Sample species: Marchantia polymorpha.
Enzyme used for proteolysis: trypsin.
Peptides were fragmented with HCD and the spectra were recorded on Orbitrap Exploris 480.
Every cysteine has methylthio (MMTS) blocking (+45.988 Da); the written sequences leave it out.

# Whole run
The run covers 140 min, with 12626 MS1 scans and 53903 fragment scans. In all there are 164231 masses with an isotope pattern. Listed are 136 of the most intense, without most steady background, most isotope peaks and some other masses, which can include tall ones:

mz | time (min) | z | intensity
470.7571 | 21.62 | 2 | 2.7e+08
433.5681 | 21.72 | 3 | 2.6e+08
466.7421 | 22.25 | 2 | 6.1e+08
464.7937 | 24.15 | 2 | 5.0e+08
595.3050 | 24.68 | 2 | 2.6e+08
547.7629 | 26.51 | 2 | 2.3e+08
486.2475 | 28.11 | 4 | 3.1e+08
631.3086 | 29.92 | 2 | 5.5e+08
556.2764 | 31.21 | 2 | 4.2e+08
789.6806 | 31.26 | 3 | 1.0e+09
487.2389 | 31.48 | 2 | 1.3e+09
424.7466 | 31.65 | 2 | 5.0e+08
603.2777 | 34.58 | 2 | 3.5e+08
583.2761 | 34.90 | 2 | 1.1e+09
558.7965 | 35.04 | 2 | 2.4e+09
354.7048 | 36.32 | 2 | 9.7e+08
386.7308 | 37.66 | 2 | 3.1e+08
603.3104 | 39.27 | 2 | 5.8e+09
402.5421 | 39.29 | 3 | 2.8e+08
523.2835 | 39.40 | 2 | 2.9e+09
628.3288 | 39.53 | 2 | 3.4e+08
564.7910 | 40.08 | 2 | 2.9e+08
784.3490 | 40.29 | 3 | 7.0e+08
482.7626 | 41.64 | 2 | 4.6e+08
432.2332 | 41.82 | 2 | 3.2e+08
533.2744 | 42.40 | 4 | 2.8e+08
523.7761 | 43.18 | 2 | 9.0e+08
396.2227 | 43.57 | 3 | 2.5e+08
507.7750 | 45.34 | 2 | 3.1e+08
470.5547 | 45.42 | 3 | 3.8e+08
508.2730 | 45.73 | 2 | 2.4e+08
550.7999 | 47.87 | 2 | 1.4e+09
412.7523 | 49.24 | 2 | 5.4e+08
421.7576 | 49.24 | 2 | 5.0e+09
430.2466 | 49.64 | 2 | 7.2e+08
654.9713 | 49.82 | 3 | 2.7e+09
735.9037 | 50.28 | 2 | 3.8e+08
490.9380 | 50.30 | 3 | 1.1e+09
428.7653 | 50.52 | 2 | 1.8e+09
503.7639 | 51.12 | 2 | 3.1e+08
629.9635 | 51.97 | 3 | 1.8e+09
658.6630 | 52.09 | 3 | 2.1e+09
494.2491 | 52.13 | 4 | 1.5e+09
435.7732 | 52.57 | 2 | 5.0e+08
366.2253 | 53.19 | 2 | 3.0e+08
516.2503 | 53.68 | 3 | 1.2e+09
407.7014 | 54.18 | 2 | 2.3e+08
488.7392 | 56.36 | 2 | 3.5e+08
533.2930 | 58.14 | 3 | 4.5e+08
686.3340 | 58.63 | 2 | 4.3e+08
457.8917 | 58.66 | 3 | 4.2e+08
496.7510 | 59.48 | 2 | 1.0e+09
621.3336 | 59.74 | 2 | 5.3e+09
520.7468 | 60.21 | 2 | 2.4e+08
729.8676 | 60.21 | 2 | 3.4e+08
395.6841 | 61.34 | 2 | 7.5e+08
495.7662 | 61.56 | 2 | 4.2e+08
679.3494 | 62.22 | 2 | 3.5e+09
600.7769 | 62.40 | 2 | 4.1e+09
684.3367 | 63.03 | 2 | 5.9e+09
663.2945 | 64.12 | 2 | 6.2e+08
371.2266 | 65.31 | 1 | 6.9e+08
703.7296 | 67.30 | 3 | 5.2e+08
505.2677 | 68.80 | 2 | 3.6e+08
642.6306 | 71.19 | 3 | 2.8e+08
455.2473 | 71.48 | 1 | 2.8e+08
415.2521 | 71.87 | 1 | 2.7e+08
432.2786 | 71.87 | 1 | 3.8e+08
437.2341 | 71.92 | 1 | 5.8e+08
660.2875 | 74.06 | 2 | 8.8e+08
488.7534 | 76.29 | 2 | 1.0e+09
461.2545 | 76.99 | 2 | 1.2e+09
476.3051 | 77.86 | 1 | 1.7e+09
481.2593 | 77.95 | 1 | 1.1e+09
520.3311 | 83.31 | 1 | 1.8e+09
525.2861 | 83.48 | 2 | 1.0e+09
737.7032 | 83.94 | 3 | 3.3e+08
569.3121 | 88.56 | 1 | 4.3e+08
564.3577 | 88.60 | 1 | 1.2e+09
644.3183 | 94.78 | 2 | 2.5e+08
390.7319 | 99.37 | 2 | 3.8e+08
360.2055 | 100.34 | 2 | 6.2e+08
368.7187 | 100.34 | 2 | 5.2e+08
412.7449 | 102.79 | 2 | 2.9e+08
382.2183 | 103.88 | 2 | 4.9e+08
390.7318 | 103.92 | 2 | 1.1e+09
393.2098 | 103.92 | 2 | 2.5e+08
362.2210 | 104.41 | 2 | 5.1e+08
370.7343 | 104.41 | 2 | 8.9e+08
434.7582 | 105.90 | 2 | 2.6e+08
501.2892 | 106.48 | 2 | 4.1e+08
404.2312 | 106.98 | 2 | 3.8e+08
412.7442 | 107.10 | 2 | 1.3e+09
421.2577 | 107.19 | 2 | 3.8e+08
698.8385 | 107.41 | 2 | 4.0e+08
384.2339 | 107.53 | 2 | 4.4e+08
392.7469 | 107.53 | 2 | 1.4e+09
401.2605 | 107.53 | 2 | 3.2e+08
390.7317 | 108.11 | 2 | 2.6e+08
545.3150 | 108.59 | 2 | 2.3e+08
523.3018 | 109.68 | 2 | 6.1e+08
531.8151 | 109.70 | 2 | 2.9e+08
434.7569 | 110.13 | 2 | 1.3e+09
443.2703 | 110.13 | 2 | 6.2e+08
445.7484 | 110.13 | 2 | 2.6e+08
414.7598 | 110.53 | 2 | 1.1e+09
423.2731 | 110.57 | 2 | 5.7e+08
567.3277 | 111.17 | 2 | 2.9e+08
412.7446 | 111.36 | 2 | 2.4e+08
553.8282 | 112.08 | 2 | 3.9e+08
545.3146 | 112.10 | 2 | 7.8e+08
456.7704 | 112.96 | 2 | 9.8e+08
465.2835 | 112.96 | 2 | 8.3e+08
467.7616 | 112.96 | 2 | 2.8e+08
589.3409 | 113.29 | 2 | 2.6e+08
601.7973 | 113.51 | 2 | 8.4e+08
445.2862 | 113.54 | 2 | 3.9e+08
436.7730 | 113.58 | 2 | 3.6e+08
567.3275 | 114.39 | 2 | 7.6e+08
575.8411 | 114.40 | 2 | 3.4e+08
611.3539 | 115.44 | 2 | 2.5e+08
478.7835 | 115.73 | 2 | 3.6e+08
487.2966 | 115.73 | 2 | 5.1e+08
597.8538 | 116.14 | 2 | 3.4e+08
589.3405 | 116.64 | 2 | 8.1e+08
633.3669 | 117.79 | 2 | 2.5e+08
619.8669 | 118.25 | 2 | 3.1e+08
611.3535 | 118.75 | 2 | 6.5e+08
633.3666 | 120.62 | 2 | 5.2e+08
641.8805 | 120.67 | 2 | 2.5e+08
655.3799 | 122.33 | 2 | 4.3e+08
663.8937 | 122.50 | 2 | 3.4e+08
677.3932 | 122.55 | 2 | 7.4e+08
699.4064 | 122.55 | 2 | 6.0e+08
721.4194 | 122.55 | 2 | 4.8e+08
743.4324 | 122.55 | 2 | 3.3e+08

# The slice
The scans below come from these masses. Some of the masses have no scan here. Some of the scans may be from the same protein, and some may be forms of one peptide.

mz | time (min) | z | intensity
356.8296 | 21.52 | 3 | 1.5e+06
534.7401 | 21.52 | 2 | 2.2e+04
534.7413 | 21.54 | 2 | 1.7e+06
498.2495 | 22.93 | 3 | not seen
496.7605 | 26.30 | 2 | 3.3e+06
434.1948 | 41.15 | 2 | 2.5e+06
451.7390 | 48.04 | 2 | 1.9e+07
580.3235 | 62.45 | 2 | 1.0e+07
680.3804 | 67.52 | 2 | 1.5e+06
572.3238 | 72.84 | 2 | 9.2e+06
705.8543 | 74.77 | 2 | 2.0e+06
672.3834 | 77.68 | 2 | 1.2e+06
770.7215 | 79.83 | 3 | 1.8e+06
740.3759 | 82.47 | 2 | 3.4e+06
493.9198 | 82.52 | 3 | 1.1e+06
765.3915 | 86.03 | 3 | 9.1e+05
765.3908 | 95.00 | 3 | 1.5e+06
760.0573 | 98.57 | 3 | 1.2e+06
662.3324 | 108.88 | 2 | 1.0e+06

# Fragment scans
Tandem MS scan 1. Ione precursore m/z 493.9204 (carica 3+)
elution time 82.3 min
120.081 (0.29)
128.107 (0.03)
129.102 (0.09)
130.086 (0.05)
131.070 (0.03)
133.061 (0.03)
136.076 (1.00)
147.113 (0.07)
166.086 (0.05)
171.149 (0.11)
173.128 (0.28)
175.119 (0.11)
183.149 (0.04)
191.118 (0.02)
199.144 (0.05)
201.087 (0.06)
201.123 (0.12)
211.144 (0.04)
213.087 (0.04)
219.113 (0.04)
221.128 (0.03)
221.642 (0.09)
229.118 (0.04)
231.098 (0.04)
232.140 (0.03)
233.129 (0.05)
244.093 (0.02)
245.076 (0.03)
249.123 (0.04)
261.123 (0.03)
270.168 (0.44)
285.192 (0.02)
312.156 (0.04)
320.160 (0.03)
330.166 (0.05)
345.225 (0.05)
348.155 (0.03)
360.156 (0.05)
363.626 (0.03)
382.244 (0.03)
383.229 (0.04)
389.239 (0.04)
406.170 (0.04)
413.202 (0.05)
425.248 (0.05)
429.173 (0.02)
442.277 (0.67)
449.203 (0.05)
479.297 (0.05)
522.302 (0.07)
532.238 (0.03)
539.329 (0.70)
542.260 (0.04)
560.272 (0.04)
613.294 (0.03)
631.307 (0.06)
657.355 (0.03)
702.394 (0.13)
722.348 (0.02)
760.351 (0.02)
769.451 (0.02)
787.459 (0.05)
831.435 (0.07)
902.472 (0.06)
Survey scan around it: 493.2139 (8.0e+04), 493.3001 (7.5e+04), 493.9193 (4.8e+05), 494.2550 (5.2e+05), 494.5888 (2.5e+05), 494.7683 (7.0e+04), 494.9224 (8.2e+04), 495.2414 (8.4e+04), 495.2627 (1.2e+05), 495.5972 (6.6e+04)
Peaks accounted for: 175.12 (y1), 232.14 (y2), 345.23 (y3), 442.28 (y4), 221.64 (y4++), 539.33 (y5), 270.17 (y5++), 702.39 (y6), 831.44 (y7), 902.47 (y8), 201.12 (b2), 330.17 (b3), 425.25 (y4-NH3), 522.30 (y5-NH3), 312.16 (b3-H2O), 413.20 (b4-H2O), 560.27 (b5-H2O), 631.31 (b6-H2O), 760.35 (b7-H2O), 173.13 (a2), 183.15 (int PL-CO), 191.12 (int FA-CO), 201.09 (int AE), 211.14 (int PL), 213.09 (int ET-H2O), 219.11 (int FA), 221.13 (int TF-CO), 229.12 (int VE), 231.10 (int ET), 233.13 (int YP-CO), 249.12 (int TF), 261.12 (int YP), 320.16 (int TFA), 348.16 (int FAE), 449.20 (int ETFA), 120.08 (immonium F), 136.08 (immonium Y)
ID: TVETFAEYPPLGR [very high]
From: Elongation factor 1-alpha (AXG93_4620s1140, A0A176VWX1)

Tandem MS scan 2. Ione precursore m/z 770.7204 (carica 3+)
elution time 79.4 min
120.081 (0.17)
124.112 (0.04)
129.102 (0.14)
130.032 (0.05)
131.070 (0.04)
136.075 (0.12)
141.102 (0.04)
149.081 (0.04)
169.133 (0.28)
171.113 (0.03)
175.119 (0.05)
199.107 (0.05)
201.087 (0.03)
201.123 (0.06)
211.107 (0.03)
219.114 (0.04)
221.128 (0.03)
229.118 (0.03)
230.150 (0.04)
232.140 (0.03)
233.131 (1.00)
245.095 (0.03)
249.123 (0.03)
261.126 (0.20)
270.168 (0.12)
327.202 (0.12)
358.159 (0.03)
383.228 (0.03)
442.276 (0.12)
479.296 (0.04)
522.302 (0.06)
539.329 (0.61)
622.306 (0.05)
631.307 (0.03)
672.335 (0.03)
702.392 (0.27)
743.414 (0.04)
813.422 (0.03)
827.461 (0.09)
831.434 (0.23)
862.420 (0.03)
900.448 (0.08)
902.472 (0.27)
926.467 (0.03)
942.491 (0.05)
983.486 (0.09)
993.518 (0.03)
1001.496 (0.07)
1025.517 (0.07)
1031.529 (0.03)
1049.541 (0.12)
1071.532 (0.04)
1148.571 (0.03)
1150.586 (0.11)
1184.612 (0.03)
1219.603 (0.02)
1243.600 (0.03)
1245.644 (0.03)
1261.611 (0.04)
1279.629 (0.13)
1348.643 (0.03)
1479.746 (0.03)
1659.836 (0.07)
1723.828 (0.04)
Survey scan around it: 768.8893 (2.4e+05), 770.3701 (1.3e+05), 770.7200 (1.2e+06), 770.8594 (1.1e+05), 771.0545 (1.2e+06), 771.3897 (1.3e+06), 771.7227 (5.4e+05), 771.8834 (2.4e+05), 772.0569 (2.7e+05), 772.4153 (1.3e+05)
Against scan 1, the neutral mass is about 830.40 Da heavier. Shared peaks include scan 1's y1, y2, y4, y5, y5++, y6, y7 and y8. Shifted by that mass: that scan's b2 to 1031.53 (b9 here).
Peaks accounted for: 175.12 (y1), 232.14 (y2), 442.28 (y4), 539.33 (y5), 270.17 (y5++), 702.39 (y6), 831.43 (y7), 902.47 (y8), 1049.54 (y9), 1150.59 (y10), 1279.63 (y11), 1723.83 (y15), 862.42 (y15++), 926.47 (y16++), 1025.52 (y18++), 261.13 (b2), 1031.53 (b9), 1261.61 (b11), 631.31 (b11++), 522.30 (y5-NH3), 813.42 (y7-H2O), 1659.84 (y15-CH4SO), 993.52 (y18-CH4SO++), 1243.60 (b11-H2O), 622.31 (b11-H2O++), 233.13 (a2), 171.11 (int LG), 199.11 (int PT), 201.09 (int AE), 201.12 (int TV), 219.11 (int FA), 221.13 (int TF-CO), 230.15 (int TK), 245.10 (int PM(+15.99)), 249.12 (int TF), 327.20 (int PTK), 672.34 (int PTKPM(+15.99)T), 120.08 (immonium F), 136.08 (immonium Y)
ID: M(+15.99)IPTKPM(+15.99)TVETFAEYPPLGR [very high]
From: Elongation factor 1-alpha (AXG93_4620s1140, A0A176VWX1)
Probably mixed in: EVELEDPVENIGAK, charge 2, m/z 771.39; its peaks: 229.12 (b2), 358.16 (b3), 827.46 (y8), 942.49 (y9), 1071.53 (y10), 1184.61 (y11)

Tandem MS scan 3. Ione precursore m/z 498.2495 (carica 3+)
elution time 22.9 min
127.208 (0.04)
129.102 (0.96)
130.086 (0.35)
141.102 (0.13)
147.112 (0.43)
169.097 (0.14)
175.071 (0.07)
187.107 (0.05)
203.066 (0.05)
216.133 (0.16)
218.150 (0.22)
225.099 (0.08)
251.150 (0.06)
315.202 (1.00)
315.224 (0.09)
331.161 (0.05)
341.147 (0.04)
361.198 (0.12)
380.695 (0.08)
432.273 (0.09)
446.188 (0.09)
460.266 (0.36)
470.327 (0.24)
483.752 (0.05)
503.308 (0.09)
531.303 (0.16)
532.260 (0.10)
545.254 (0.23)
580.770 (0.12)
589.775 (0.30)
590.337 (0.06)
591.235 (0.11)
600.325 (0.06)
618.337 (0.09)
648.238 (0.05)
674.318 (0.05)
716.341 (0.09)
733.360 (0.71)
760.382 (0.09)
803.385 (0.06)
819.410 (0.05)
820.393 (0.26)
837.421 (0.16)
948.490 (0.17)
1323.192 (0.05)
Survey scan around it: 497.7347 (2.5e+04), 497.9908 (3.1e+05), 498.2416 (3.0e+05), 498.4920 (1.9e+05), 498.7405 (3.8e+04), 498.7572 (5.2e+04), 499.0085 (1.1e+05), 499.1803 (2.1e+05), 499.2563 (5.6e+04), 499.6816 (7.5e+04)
Peaks accounted for: 147.11 (y1), 218.15 (y2), 315.20 (y3), 545.25 (y5), 760.38 (y7), 380.70 (y7++), 361.20 (b3), 460.27 (b4), 531.30 (b5), 618.34 (b6), 733.36 (b7), 820.39 (b8), 948.49 (b9), 532.26 (b10++), 589.78 (b11++), 129.10 (y1-H2O), 130.09 (y1-NH3), 600.33 (b6-H2O), 716.34 (b7-NH3), 580.77 (b11-H2O++), 432.27 (a4), 503.31 (a5), 590.34 (a6), 141.10 (int PA-CO), 169.10 (int PA), 175.07 (int SD-CO), 203.07 (int SD), 216.13 (int SK), 331.16 (int DSK), 446.19 (int DSKN(+0.98))
ID: RGFVASDSKN(+0.98)DPAK [very high]
From: Elongation factor 1-alpha (AXG93_4620s1140, A0A176VWX1)

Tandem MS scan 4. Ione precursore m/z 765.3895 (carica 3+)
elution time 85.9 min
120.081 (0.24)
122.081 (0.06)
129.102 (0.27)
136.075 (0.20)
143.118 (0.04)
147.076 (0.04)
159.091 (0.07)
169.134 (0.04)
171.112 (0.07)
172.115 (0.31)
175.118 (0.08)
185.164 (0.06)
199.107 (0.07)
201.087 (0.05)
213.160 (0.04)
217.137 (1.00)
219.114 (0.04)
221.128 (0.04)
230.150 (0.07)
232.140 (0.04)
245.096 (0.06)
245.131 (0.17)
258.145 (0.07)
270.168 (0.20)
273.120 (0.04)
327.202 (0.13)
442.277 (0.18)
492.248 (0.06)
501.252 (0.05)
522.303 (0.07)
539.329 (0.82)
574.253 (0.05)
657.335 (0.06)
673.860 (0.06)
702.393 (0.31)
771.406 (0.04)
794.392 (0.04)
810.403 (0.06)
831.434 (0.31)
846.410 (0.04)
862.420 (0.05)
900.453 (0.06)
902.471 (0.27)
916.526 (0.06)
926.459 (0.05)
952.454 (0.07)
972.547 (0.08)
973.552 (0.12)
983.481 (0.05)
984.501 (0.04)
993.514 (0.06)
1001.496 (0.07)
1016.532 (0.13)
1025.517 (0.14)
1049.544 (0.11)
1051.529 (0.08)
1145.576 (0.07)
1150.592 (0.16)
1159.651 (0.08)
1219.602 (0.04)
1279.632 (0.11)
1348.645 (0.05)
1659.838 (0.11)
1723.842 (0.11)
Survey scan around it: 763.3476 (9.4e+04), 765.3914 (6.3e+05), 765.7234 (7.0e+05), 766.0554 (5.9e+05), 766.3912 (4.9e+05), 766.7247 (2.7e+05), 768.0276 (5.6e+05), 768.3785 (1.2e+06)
Relative to scan 2, this peptide measures about 15.99 Da lighter. The peaks in common include that scan's y8, y9, y10, y11, y15, y15++, y16++ and y18++. Shifted by that mass: that scan's b2 to 245.13.
Peaks accounted for: 175.12 (y1), 232.14 (y2), 442.28 (y4), 539.33 (y5), 270.17 (y5++), 702.39 (y6), 831.43 (y7), 902.47 (y8), 1049.54 (y9), 1150.59 (y10), 1279.63 (y11), 1723.84 (y15), 862.42 (y15++), 926.46 (y16++), 1025.52 (y18++), 245.13 (b2), 522.30 (y5-NH3), 1659.84 (y15-CH4SO), 993.51 (y18-CH4SO++), 217.14 (a2), 143.12 (int LG-CO), 171.11 (int LG), 199.11 (int PT), 201.09 (int AE), 219.11 (int FA), 230.15 (int TK), 245.10 (int PM(+15.99)), 327.20 (int PTK), 574.25 (int PM(+15.99)TVE), 120.08 (immonium F), 136.08 (immonium Y)
ID: MIPTKPM(+15.99)TVETFAEYPPLGR [very high]
From: Elongation factor 1-alpha (AXG93_4620s1140, A0A176VWX1)

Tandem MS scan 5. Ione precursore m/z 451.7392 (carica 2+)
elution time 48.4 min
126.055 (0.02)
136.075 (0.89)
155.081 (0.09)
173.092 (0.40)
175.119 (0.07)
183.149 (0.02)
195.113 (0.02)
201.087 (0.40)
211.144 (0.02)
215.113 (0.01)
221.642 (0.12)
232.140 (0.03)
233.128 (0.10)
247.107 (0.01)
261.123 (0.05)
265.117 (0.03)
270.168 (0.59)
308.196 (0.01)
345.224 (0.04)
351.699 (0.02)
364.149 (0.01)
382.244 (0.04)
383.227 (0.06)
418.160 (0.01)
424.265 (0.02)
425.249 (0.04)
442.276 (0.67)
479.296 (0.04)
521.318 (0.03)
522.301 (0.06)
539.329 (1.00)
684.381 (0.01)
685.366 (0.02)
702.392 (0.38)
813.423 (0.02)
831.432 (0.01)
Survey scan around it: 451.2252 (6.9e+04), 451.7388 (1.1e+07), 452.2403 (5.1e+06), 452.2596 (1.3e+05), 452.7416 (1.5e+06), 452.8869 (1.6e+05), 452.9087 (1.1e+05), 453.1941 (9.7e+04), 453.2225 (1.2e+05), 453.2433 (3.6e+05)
Against scan 1, this peptide measures about 577.28 Da lighter. Recurring here: scan 1's y2, y3, y4, y4++, y5, y5++, y6 and y7.
Peaks accounted for: 175.12 (y1), 232.14 (y2), 345.22 (y3), 442.28 (y4), 221.64 (y4++), 539.33 (y5), 270.17 (y5++), 702.39 (y6), 351.70 (y6++), 831.43 (y7), 201.09 (b2), 364.15 (b3), 215.11 (y2-NH3), 424.27 (y4-H2O), 425.25 (y4-NH3), 522.30 (y5-NH3), 685.37 (y6-NH3), 813.42 (y7-H2O), 173.09 (a2), 183.15 (int PL-CO), 195.11 (int PP), 211.14 (int PL), 233.13 (int YP-CO), 261.12 (int YP), 308.20 (int PPL), 136.08 (immonium Y)
ID: AEYPPLGR [very high]
From: Elongation factor 1-alpha (AXG93_4620s1140, A0A176VWX1)

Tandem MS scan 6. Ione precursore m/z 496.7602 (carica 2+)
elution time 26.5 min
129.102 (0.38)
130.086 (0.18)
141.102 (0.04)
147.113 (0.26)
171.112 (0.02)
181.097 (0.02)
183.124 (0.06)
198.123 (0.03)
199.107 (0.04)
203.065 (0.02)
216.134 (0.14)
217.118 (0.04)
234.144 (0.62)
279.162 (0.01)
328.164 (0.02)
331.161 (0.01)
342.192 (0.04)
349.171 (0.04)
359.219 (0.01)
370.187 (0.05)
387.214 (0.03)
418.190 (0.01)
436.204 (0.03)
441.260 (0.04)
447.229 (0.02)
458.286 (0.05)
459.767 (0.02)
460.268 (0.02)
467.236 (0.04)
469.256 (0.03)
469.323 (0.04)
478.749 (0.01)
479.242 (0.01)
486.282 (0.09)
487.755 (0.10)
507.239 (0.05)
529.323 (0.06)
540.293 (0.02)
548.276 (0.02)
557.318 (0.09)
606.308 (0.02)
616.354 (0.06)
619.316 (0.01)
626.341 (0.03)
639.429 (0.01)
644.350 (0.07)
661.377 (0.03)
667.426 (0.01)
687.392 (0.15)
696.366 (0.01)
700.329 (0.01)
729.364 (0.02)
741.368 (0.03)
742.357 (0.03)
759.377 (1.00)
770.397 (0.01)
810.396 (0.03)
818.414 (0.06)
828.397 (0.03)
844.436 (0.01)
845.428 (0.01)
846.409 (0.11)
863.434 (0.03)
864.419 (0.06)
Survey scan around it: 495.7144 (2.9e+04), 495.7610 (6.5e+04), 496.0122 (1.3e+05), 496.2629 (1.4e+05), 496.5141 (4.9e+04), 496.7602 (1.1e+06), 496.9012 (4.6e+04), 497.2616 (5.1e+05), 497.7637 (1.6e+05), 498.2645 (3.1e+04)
Peaks accounted for: 147.11 (y1), 234.14 (y2), 349.17 (y3), 436.20 (y4), 507.24 (y5), 606.31 (y6), 810.40 (y8), 183.12 (b1), 387.21 (b3), 486.28 (b4), 557.32 (b5), 279.16 (b5++), 644.35 (b6), 759.38 (b7), 846.41 (b8), 129.10 (y1-H2O), 130.09 (y1-NH3), 216.13 (y2-H2O), 217.12 (y2-NH3), 331.16 (y3-H2O), 418.19 (y4-H2O), 370.19 (b3-NH3), 469.26 (b4-NH3), 540.29 (b5-NH3), 626.34 (b6-H2O), 741.37 (b7-H2O), 742.36 (b7-NH3), 828.40 (b8-H2O), 359.22 (a3), 458.29 (a4), 529.32 (a5), 616.35 (a6), 818.41 (a8), 487.76 (precursor-H2O++), 171.11 (int VA), 203.07 (int SD)
ID: (+26.02)-RGFVASDSK [high]
From: Elongation factor 1-alpha (AXG93_4620s1140, A0A176VWX1)

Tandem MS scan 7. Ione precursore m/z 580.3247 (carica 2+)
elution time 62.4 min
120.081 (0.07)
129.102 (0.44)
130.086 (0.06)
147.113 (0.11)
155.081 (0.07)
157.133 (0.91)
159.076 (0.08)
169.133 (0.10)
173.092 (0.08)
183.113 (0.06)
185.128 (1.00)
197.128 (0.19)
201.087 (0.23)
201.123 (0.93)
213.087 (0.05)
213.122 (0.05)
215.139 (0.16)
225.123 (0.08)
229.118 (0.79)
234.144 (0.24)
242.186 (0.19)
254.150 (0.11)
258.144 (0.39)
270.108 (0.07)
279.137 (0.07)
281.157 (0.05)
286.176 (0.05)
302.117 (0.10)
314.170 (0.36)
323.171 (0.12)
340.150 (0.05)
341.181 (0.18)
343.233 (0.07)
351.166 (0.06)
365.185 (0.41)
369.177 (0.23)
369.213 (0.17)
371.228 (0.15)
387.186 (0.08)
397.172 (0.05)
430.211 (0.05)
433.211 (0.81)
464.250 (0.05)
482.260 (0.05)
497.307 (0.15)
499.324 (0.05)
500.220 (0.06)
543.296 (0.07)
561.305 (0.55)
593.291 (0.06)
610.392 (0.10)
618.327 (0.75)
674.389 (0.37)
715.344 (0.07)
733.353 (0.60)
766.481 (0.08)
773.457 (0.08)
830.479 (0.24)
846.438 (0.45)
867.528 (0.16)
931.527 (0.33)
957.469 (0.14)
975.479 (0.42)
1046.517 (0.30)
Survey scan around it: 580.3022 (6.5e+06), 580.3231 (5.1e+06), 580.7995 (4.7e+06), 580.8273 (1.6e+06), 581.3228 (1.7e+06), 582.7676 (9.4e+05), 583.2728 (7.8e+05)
Peaks accounted for: 279.14 (y2), 433.21 (y4), 561.31 (y5), 281.16 (y5++), 674.39 (y6), 773.46 (y7), 830.48 (y8), 931.53 (y9), 229.12 (b2), 387.19 (b4), 215.14 (y2-CH4SO), 369.21 (y4-CH4SO), 497.31 (y5-CH4SO), 610.39 (y6-CH4SO), 766.48 (y8-CH4SO), 867.53 (y9-CH4SO), 369.18 (b4-H2O), 201.12 (a2), 258.14 (int TGV), 302.12 (int PGM(+15.99)), 371.23 (int TGVI), 430.21 (int KPGM(+15.99))
ID: VETGVIKPGM(+15.99)L [high]; VETGVIKP(+15.99)GML [very low]
The doubt is over which residue is modified.
From: Elongation factor 1-alpha (AXG93_4620s1140, A0A176VWX1)

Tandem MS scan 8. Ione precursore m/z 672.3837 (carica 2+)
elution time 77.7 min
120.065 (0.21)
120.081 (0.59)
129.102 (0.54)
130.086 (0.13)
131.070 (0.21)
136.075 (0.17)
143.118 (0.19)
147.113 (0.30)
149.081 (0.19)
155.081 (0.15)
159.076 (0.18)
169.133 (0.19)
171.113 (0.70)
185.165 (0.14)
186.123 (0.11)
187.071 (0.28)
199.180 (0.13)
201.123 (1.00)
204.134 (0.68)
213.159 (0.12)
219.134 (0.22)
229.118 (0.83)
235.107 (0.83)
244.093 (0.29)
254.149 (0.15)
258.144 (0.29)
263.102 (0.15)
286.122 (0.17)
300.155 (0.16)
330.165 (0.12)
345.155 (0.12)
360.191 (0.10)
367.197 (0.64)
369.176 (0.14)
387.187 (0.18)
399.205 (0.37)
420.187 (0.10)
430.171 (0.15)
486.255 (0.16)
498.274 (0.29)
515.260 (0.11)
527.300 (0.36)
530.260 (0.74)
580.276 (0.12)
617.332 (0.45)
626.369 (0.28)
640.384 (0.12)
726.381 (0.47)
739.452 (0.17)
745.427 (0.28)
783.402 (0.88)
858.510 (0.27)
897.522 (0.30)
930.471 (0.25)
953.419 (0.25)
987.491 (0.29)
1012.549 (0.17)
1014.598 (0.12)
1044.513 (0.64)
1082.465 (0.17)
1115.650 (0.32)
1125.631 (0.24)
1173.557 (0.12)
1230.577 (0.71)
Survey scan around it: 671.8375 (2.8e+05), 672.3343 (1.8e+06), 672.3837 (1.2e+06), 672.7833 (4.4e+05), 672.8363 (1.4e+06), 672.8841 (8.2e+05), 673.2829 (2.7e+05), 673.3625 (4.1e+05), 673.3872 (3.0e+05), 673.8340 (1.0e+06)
Compared with scan 7, the neutral mass is about 184.12 Da heavier. The peaks in common include that scan's b2 and b4. Moved by the same mass: that scan's y4 to 617.33 (y6 here), y5 to 745.43 (y7 here), y6 to 858.51 (y8 here), y8 to 1014.60 (y10 here), y9 to 1115.65 (y11 here).
Peaks accounted for: 120.07 (y1), 219.13 (y2), 617.33 (y6), 745.43 (y7), 858.51 (y8), 1014.60 (y10), 1115.65 (y11), 229.12 (b2), 330.17 (b3), 387.19 (b4), 486.26 (b5), 1012.55 (b10), 1125.63 (b11), 369.18 (b4-H2O), 201.12 (a2), 258.14 (int TGV), 286.12 (int PGM), 399.21 (int PGML), 498.27 (int PGMLV)
ID: VETGVIKPGMLVT [very high]
From: Elongation factor 1-alpha (AXG93_4620s1140, A0A176VWX1)

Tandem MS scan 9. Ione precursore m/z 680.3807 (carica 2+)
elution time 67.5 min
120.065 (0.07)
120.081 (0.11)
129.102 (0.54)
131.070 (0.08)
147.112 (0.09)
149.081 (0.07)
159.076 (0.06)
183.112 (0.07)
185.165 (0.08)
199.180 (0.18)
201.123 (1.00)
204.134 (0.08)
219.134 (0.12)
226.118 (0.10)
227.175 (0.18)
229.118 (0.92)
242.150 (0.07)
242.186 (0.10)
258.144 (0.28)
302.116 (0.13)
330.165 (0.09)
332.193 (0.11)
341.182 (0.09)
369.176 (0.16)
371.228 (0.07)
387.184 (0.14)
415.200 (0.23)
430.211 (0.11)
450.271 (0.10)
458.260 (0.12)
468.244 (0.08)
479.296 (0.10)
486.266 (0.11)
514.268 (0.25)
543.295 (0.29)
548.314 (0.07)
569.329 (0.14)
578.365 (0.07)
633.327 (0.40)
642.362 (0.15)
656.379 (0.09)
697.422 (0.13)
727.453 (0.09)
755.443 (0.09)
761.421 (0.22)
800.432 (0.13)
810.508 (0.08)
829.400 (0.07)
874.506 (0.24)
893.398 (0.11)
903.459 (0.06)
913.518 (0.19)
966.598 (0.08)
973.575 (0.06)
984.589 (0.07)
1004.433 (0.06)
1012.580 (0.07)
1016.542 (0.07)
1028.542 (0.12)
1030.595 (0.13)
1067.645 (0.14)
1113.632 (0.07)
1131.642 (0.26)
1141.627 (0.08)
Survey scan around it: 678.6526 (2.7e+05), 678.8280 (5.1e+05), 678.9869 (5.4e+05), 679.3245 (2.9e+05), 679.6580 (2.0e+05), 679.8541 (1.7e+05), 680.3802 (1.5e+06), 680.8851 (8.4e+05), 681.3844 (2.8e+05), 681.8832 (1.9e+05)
Compared with scan 8, this peptide measures about 15.99 Da heavier. Recurring here: scan 8's b2, b3, b4, y1 and y2. Moved by the same mass: scan 8's b10 to 1028.54, b11 to 1141.63, y6 to 633.33, y7 to 761.42, y8 to 874.51.
Peaks accounted for: 120.07 (y1), 219.13 (y2), 633.33 (y6), 761.42 (y7), 874.51 (y8), 973.58 (y9), 1030.60 (y10), 1131.64 (y11), 229.12 (b2), 330.17 (b3), 387.18 (b4), 1028.54 (b10), 1141.63 (b11), 569.33 (y6-CH4SO), 697.42 (y7-CH4SO), 810.51 (y8-CH4SO), 966.60 (y10-CH4SO), 1012.58 (y10-H2O), 1067.65 (y11-CH4SO), 1113.63 (y11-H2O), 369.18 (b4-H2O), 468.24 (b5-H2O), 201.12 (a2), 159.08 (int TG), 242.19 (int IK), 258.14 (int TGV), 302.12 (int PGM(+15.99)), 371.23 (int TGVI), 415.20 (int PGM(+15.99)L), 430.21 (int KPGM(+15.99)), 514.27 (int PGM(+15.99)LV)
ID: VETGVIKPGM(+15.99)LVT [moderate]; VETGVIKP(+15.99)GMLVT [very low]
The doubt is over which residue is modified.
From: Elongation factor 1-alpha (AXG93_4620s1140, A0A176VWX1)

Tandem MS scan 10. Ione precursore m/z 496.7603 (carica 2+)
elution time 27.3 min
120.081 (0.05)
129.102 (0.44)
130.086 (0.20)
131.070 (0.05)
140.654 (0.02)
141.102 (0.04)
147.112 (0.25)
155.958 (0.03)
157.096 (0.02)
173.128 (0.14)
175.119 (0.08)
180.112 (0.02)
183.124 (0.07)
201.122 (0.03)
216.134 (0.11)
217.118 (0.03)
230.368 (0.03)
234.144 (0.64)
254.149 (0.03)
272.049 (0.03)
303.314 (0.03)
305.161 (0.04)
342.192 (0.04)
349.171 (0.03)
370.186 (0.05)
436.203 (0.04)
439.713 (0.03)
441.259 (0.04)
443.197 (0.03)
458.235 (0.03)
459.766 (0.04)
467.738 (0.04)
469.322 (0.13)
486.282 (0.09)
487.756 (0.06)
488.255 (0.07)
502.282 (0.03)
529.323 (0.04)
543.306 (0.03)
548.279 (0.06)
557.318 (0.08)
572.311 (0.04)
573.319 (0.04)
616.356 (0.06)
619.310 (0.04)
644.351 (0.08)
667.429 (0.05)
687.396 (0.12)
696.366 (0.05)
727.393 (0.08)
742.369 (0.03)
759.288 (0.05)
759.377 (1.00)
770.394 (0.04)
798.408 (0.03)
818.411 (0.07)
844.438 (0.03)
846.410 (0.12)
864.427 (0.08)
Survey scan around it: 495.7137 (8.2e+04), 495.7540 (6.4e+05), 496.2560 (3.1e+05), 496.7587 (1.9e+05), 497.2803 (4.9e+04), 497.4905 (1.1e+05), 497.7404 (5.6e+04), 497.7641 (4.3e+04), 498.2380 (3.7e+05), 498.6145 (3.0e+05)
Same precursor as scan 6. Recurring here: that scan's b5, b6, b7, b8, y1, y2, y3 and y4.
Peaks accounted for: 147.11 (y1), 234.14 (y2), 349.17 (y3), 436.20 (y4), 183.12 (b1), 486.28 (b4), 557.32 (b5), 644.35 (b6), 759.38 (b7), 846.41 (b8), 129.10 (y1-H2O), 130.09 (y1-NH3), 216.13 (y2-H2O), 217.12 (y2-NH3), 370.19 (b3-NH3), 529.32 (a5), 616.36 (a6), 818.41 (a8), 487.76 (precursor-H2O++), 120.08 (immonium F)
ID: (+26.02)-RGFVASDSK [high]
From: Elongation factor 1-alpha (AXG93_4620s1140, A0A176VWX1)

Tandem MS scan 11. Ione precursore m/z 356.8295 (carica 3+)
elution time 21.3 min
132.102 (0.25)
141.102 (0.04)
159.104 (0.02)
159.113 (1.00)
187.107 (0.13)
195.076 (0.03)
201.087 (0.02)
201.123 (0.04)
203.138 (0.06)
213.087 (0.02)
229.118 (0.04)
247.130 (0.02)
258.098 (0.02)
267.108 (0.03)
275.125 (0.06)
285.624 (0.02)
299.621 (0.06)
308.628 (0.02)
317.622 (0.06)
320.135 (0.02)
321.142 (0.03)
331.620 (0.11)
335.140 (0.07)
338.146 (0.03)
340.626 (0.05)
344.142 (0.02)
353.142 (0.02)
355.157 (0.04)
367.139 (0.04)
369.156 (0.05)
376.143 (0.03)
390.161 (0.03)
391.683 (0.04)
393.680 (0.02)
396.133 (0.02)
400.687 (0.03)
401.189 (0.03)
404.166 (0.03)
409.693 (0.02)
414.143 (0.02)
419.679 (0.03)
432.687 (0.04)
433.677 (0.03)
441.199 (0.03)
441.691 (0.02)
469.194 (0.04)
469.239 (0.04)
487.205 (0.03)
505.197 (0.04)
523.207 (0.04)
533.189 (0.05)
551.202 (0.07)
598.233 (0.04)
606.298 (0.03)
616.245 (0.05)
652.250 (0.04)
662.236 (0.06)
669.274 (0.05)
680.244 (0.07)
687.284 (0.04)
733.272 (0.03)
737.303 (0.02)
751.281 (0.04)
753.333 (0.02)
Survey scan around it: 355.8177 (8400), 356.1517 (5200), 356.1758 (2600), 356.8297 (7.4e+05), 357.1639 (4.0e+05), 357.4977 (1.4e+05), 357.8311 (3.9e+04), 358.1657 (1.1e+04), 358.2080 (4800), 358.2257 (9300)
Peaks accounted for: 132.10 (y1), 203.14 (y2), 469.24 (y4), 606.30 (y5), 753.33 (y6), 441.69 (y7++), 187.11 (b2), 737.30 (b6), 369.16 (b6++), 433.68 (b7++), 469.19 (b8++), 409.69 (y7-CH4SO++), 432.69 (y7-H2O++), 159.11 (a2), 201.09 (int EA), 201.12 (int VE-CO), 229.12 (int VE), 247.13 (int HH-CO), 267.11 (int HE), 275.13 (int HH), 320.14 (int HEA-H2O), 338.15 (int HEA), 396.13 (int EM(+15.99)H-H2O), 404.17 (int HHE), 414.14 (int EM(+15.99)H), 551.20 (int EM(+15.99)HH)
ID: SVEM(+15.99)HHEAL [very high]
From: Elongation factor 1-alpha (AXG93_4620s1140, A0A176VWX1)

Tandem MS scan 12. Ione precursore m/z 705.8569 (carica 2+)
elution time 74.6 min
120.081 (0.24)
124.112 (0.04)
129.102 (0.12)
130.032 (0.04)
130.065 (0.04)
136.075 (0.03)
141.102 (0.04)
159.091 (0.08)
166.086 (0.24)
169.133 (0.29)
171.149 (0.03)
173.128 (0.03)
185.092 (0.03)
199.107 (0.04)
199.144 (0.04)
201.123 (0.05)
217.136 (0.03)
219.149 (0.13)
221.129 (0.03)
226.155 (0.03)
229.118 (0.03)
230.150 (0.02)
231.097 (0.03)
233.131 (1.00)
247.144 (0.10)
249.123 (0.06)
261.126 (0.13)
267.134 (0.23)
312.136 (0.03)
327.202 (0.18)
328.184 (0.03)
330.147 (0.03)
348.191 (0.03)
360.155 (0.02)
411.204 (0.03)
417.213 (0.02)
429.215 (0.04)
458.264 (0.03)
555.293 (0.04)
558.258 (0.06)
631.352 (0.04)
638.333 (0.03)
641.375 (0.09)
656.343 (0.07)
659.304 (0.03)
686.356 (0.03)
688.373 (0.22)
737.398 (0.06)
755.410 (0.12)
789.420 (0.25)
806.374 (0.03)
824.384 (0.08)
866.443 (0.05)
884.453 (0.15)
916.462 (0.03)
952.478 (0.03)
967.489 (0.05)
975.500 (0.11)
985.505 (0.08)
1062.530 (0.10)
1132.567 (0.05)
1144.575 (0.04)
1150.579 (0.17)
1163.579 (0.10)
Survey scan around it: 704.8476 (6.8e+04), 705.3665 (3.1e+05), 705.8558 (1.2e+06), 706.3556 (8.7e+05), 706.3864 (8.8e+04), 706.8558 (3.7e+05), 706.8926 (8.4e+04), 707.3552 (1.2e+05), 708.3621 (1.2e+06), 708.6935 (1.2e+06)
Peaks accounted for: 166.09 (y1), 267.13 (y2), 824.38 (y7), 952.48 (y8), 1150.58 (y10), 261.13 (b2), 916.46 (b8), 1144.58 (b10), 249.12 (y2-H2O), 806.37 (y7-H2O), 1132.57 (y10-H2O), 233.13 (a2), 173.13 (int TV-CO), 199.11 (int PT), 201.12 (int TV), 226.16 (int KP), 229.12 (int VE), 230.15 (int TK), 231.10 (int ET), 312.14 (int PMT-H2O), 327.20 (int PTK), 330.15 (int PMT), 429.22 (int PMTV), 555.29 (int PTKPM), 558.26 (int PMTVE), 656.34 (int PTKPMT), 659.30 (int PMTVET), 120.08 (immonium F)
ID: M(+15.99)IPTKPMTVETF [high]
From: Elongation factor 1-alpha (AXG93_4620s1140, A0A176VWX1)

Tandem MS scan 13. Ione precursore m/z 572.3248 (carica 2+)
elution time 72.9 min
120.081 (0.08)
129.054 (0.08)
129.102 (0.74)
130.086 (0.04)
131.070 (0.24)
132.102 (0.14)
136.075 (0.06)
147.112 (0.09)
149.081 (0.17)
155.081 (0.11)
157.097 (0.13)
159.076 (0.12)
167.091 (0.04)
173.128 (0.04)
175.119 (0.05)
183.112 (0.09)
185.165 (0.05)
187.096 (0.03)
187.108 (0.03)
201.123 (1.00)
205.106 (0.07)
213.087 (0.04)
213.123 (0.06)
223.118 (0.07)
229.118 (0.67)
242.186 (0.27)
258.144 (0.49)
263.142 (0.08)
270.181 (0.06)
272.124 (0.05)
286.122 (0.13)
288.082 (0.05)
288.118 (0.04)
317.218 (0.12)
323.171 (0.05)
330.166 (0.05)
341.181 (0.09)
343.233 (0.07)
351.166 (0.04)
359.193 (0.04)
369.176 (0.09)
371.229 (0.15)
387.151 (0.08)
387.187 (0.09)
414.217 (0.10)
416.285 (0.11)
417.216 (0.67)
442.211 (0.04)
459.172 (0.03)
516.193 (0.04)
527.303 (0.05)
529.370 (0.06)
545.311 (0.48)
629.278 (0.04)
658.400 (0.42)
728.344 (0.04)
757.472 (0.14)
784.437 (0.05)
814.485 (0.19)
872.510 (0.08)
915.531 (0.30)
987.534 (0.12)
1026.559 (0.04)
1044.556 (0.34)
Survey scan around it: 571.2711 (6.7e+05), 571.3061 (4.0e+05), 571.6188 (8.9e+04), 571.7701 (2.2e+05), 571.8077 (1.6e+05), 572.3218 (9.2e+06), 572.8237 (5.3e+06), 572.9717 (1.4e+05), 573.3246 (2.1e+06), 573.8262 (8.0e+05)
Compared with scan 7, the neutral mass is about 16.00 Da lighter. The peaks in common include scan 7's b2 and b4. Moved by the same mass: that scan's y2 to 263.14, y4 to 417.22, y5 to 545.31, y6 to 658.40, y8 to 814.49.
Peaks accounted for: 132.10 (y1), 263.14 (y2), 417.22 (y4), 545.31 (y5), 658.40 (y6), 814.49 (y8), 915.53 (y9), 229.12 (b2), 330.17 (b3), 387.19 (b4), 1026.56 (y10-H2O), 369.18 (b4-H2O), 201.12 (a2), 359.19 (a4), 129.10 (int GV-CO), 155.08 (int PG), 157.10 (int GV), 159.08 (int TG), 242.19 (int IK), 258.14 (int TGV), 270.18 (int GVI), 286.12 (int PGM), 288.12 (int ETG), 371.23 (int TGVI), 414.22 (int KPGM)
ID: VETGVIKPGML [very high]
From: Elongation factor 1-alpha (AXG93_4620s1140, A0A176VWX1)

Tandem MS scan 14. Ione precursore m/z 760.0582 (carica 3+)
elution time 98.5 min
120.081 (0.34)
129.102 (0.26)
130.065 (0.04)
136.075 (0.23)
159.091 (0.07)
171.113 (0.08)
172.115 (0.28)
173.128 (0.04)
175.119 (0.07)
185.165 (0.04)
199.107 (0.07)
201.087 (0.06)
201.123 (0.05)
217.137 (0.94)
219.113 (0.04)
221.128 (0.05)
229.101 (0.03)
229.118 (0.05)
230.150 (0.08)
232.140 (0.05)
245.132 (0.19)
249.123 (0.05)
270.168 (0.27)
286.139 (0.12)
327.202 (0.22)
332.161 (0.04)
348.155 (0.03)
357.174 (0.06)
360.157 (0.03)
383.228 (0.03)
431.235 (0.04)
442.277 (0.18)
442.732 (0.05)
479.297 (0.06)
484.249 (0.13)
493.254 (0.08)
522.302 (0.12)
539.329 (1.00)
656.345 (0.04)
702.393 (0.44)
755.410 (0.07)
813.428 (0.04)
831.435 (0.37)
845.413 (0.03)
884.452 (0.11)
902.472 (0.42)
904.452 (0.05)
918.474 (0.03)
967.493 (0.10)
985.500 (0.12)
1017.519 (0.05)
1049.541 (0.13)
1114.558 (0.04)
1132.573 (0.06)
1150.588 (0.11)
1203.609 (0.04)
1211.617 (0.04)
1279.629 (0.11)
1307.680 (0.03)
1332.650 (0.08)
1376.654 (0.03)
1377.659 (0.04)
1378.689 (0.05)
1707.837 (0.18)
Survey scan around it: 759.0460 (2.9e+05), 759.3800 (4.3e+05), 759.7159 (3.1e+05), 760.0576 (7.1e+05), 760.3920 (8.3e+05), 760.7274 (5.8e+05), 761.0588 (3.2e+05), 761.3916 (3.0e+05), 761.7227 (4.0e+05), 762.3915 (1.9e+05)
Compared with scan 4, this peptide measures about 15.99 Da lighter. Shared peaks include scan 4's y5, y5++, y6, y7, y8, y9, y10 and y11. Shifted by that mass, divided by the ion's charge: that scan's y15 to 1707.84, y16++ to 918.47, y18++ to 1017.52.
Peaks accounted for: 175.12 (y1), 232.14 (y2), 442.28 (y4), 539.33 (y5), 270.17 (y5++), 702.39 (y6), 831.44 (y7), 902.47 (y8), 1049.54 (y9), 1150.59 (y10), 1279.63 (y11), 1378.69 (y12), 1707.84 (y15), 918.47 (y16++), 1017.52 (y18++), 245.13 (b2), 522.30 (y5-NH3), 813.43 (y7-H2O), 442.73 (y8-H2O++), 1132.57 (y10-H2O), 845.41 (y15-H2O++), 1211.62 (b11-H2O), 217.14 (a2), 171.11 (int LG), 173.13 (int TV-CO), 199.11 (int PT), 201.09 (int AE), 201.12 (int TV), 219.11 (int FA), 221.13 (int TF-CO), 229.10 (int PM), 229.12 (int VE), 230.15 (int TK), 249.12 (int TF), 327.20 (int PTK), 332.16 (int MTV), 348.16 (int FAE), 656.35 (int PTKPMT), 120.08 (immonium F), 136.08 (immonium Y)
ID: MIPTKPMTVETFAEYPPLGR [very high]
From: Elongation factor 1-alpha (AXG93_4620s1140, A0A176VWX1)

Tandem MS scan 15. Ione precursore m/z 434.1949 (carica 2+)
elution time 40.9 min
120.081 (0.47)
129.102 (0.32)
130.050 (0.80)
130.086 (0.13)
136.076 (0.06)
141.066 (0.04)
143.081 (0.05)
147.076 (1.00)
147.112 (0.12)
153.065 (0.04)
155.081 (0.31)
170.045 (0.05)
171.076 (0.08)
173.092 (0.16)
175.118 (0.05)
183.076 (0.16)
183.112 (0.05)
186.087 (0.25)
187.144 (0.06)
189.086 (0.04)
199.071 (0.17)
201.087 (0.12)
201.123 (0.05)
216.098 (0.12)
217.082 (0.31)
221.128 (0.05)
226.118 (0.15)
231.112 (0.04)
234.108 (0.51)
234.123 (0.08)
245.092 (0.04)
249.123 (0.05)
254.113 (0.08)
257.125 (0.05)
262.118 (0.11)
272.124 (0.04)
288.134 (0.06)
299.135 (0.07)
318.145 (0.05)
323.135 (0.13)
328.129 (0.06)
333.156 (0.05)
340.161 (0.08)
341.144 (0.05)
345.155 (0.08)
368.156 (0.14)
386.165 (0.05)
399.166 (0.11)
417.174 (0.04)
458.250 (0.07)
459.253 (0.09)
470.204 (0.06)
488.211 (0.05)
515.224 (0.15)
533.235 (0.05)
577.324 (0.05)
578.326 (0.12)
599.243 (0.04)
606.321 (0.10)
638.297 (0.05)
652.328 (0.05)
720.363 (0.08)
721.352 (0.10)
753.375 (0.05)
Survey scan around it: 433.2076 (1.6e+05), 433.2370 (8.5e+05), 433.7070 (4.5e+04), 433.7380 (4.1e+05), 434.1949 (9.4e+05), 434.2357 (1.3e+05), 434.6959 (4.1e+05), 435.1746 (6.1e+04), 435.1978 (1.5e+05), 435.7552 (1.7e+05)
Peaks accounted for: 147.08 (y1), 234.11 (y2), 201.09 (b2), 272.12 (b3), 386.17 (b4), 533.24 (b5), 130.05 (y1-NH3), 216.10 (y2-H2O), 217.08 (y2-NH3), 183.08 (b2-H2O), 254.11 (b3-H2O), 368.16 (b4-H2O), 515.22 (b5-H2O), 173.09 (a2), 143.08 (int AA), 171.08 (int TS-H2O), 186.09 (int AN), 189.09 (int TS), 221.13 (int FT-CO), 231.11 (int FT-H2O), 234.12 (int NF-CO), 249.12 (int FT), 257.13 (int AAN), 262.12 (int NF), 333.16 (int ANF), 120.08 (immonium F)
ID: EAANFTSQ [very high]
From: Elongation factor 1-alpha (AXG93_4620s1140, A0A176VWX1)

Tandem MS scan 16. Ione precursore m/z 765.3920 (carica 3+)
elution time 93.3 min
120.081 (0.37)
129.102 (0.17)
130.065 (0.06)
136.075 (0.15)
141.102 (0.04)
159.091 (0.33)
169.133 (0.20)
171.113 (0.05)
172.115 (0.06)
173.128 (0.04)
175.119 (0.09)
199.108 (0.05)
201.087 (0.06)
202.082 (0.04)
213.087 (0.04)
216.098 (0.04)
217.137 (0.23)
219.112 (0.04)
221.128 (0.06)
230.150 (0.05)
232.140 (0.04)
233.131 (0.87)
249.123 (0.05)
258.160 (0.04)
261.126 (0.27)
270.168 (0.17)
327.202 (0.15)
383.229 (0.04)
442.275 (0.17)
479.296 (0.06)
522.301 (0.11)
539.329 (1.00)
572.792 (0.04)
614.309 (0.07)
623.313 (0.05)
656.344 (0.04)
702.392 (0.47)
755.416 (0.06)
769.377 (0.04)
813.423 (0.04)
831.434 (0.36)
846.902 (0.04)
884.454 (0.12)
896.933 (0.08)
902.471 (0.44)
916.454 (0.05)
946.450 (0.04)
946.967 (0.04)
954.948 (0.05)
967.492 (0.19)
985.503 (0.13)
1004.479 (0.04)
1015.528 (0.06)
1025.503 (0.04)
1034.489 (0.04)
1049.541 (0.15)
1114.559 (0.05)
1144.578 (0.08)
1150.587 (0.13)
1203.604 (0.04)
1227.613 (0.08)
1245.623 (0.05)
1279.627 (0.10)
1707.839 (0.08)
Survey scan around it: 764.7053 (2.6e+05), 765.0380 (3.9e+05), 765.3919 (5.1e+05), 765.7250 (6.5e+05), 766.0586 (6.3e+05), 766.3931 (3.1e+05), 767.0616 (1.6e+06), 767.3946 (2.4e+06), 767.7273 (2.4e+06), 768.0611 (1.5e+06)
The same precursor as scan 4, but 7 min later. A modification may sit on another residue here, which would move the fragments between the two sites. The peaks in common include scan 4's y5, y5++, y6, y7, y8, y9, y10 and y11.
Peaks accounted for: 175.12 (y1), 232.14 (y2), 442.28 (y4), 539.33 (y5), 270.17 (y5++), 702.39 (y6), 831.43 (y7), 902.47 (y8), 1049.54 (y9), 1150.59 (y10), 1279.63 (y11), 1707.84 (y15), 261.13 (b2), 916.45 (b8), 1015.53 (b9), 1144.58 (b10), 572.79 (b10++), 1245.62 (b11), 623.31 (b11++), 522.30 (y5-NH3), 813.42 (y7-H2O), 884.45 (y8-H2O), 1227.61 (b11-H2O), 614.31 (b11-H2O++), 233.13 (a2), 171.11 (int LG), 199.11 (int PT), 201.09 (int AE), 219.11 (int FA), 221.13 (int TF-CO), 230.15 (int TK), 249.12 (int TF), 327.20 (int PTK), 656.34 (int PTKPMT), 120.08 (immonium F), 136.08 (immonium Y)
ID: M(+15.99)IPTKPMTVETFAEYPPLGR [very high]
From: Elongation factor 1-alpha (AXG93_4620s1140, A0A176VWX1)

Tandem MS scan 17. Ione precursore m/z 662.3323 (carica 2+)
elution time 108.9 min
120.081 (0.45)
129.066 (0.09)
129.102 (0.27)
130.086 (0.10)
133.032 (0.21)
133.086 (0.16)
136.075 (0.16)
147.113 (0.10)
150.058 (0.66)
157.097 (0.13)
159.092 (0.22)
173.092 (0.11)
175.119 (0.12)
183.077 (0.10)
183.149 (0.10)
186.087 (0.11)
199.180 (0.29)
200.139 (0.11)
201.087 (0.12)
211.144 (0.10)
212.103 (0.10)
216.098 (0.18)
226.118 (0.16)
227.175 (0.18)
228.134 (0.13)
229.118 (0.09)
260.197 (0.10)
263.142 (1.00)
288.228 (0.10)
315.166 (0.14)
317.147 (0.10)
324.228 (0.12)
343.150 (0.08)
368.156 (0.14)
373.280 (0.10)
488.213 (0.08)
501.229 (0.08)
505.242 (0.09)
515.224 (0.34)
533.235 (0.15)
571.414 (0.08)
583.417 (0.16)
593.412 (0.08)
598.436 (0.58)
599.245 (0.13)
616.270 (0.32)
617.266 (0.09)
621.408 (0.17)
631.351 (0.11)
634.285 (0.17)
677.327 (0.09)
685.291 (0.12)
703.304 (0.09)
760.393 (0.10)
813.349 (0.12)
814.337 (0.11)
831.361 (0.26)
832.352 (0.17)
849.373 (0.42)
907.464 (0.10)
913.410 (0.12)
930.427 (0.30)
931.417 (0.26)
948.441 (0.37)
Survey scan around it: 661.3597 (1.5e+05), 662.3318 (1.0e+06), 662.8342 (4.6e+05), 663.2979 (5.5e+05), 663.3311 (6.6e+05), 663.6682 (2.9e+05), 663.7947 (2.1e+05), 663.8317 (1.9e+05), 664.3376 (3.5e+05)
Peaks accounted for: 150.06 (y1), 263.14 (y2), 201.09 (b2), 533.24 (b5), 634.29 (b6), 849.37 (b8), 948.44 (b9), 183.08 (b2-H2O), 368.16 (b4-H2O), 515.22 (b5-H2O), 616.27 (b6-H2O), 703.30 (b7-H2O), 831.36 (b8-H2O), 832.35 (b8-NH3), 930.43 (b9-H2O), 931.42 (b9-NH3), 173.09 (a2), 505.24 (a5), 186.09 (int AN), 199.18 (int II-CO), 200.14 (int QV-CO), 216.10 (int SQ), 227.18 (int II), 228.13 (int QV), 315.17 (int SQV), 317.15 (int TSQ), 120.08 (immonium F)
ID: EAANFTSQVIIM [very high]
From: Elongation factor 1-alpha (AXG93_4620s1140, A0A176VWX1)

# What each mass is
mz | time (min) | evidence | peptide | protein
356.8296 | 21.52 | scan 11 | SVEM(+15.99)HHEAL | Elongation factor 1-alpha (A0A176VWX1)
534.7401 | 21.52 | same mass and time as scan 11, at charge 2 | SVEM(+15.99)HHEAL | Elongation factor 1-alpha (A0A176VWX1)
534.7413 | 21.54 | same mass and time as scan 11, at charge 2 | SVEM(+15.99)HHEAL | Elongation factor 1-alpha (A0A176VWX1)
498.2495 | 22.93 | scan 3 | RGFVASDSKN(+0.98)DPAK | Elongation factor 1-alpha (A0A176VWX1)
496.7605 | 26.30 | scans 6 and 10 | (+26.02)-RGFVASDSK | Elongation factor 1-alpha (A0A176VWX1)
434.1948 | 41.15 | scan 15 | EAANFTSQ | Elongation factor 1-alpha (A0A176VWX1)
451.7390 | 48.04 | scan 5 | AEYPPLGR | Elongation factor 1-alpha (A0A176VWX1)
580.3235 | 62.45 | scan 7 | VETGVIKPGM(+15.99)L (site uncertain) | Elongation factor 1-alpha (A0A176VWX1)
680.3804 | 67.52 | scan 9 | VETGVIKPGM(+15.99)LVT (site uncertain) | Elongation factor 1-alpha (A0A176VWX1)
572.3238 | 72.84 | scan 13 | VETGVIKPGML | Elongation factor 1-alpha (A0A176VWX1)
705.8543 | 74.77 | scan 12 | M(+15.99)IPTKPMTVETF | Elongation factor 1-alpha (A0A176VWX1)
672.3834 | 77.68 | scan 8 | VETGVIKPGMLVT | Elongation factor 1-alpha (A0A176VWX1)
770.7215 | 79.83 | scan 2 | M(+15.99)IPTKPM(+15.99)TVETFAEYPPLGR | Elongation factor 1-alpha (A0A176VWX1)
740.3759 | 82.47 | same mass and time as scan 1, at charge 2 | TVETFAEYPPLGR | Elongation factor 1-alpha (A0A176VWX1)
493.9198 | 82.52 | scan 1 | TVETFAEYPPLGR | Elongation factor 1-alpha (A0A176VWX1)
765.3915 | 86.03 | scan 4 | MIPTKPM(+15.99)TVETFAEYPPLGR | Elongation factor 1-alpha (A0A176VWX1)
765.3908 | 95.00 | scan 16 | M(+15.99)IPTKPMTVETFAEYPPLGR | Elongation factor 1-alpha (A0A176VWX1)
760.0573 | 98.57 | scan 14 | MIPTKPMTVETFAEYPPLGR | Elongation factor 1-alpha (A0A176VWX1)
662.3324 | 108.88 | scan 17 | EAANFTSQVIIM | Elongation factor 1-alpha (A0A176VWX1)

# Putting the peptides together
- Scans 1, 2, 3, 4, 5, 6, 7, 8, 9, 10, 11, 12, 13, 14, 15, 16 and 17: 11 peptides of Elongation factor 1-alpha (AXG93_4620s1140, A0A176VWX1). These scans cover residues 255-267, 279-287, 310-335 and 392-411 of its 447 residues.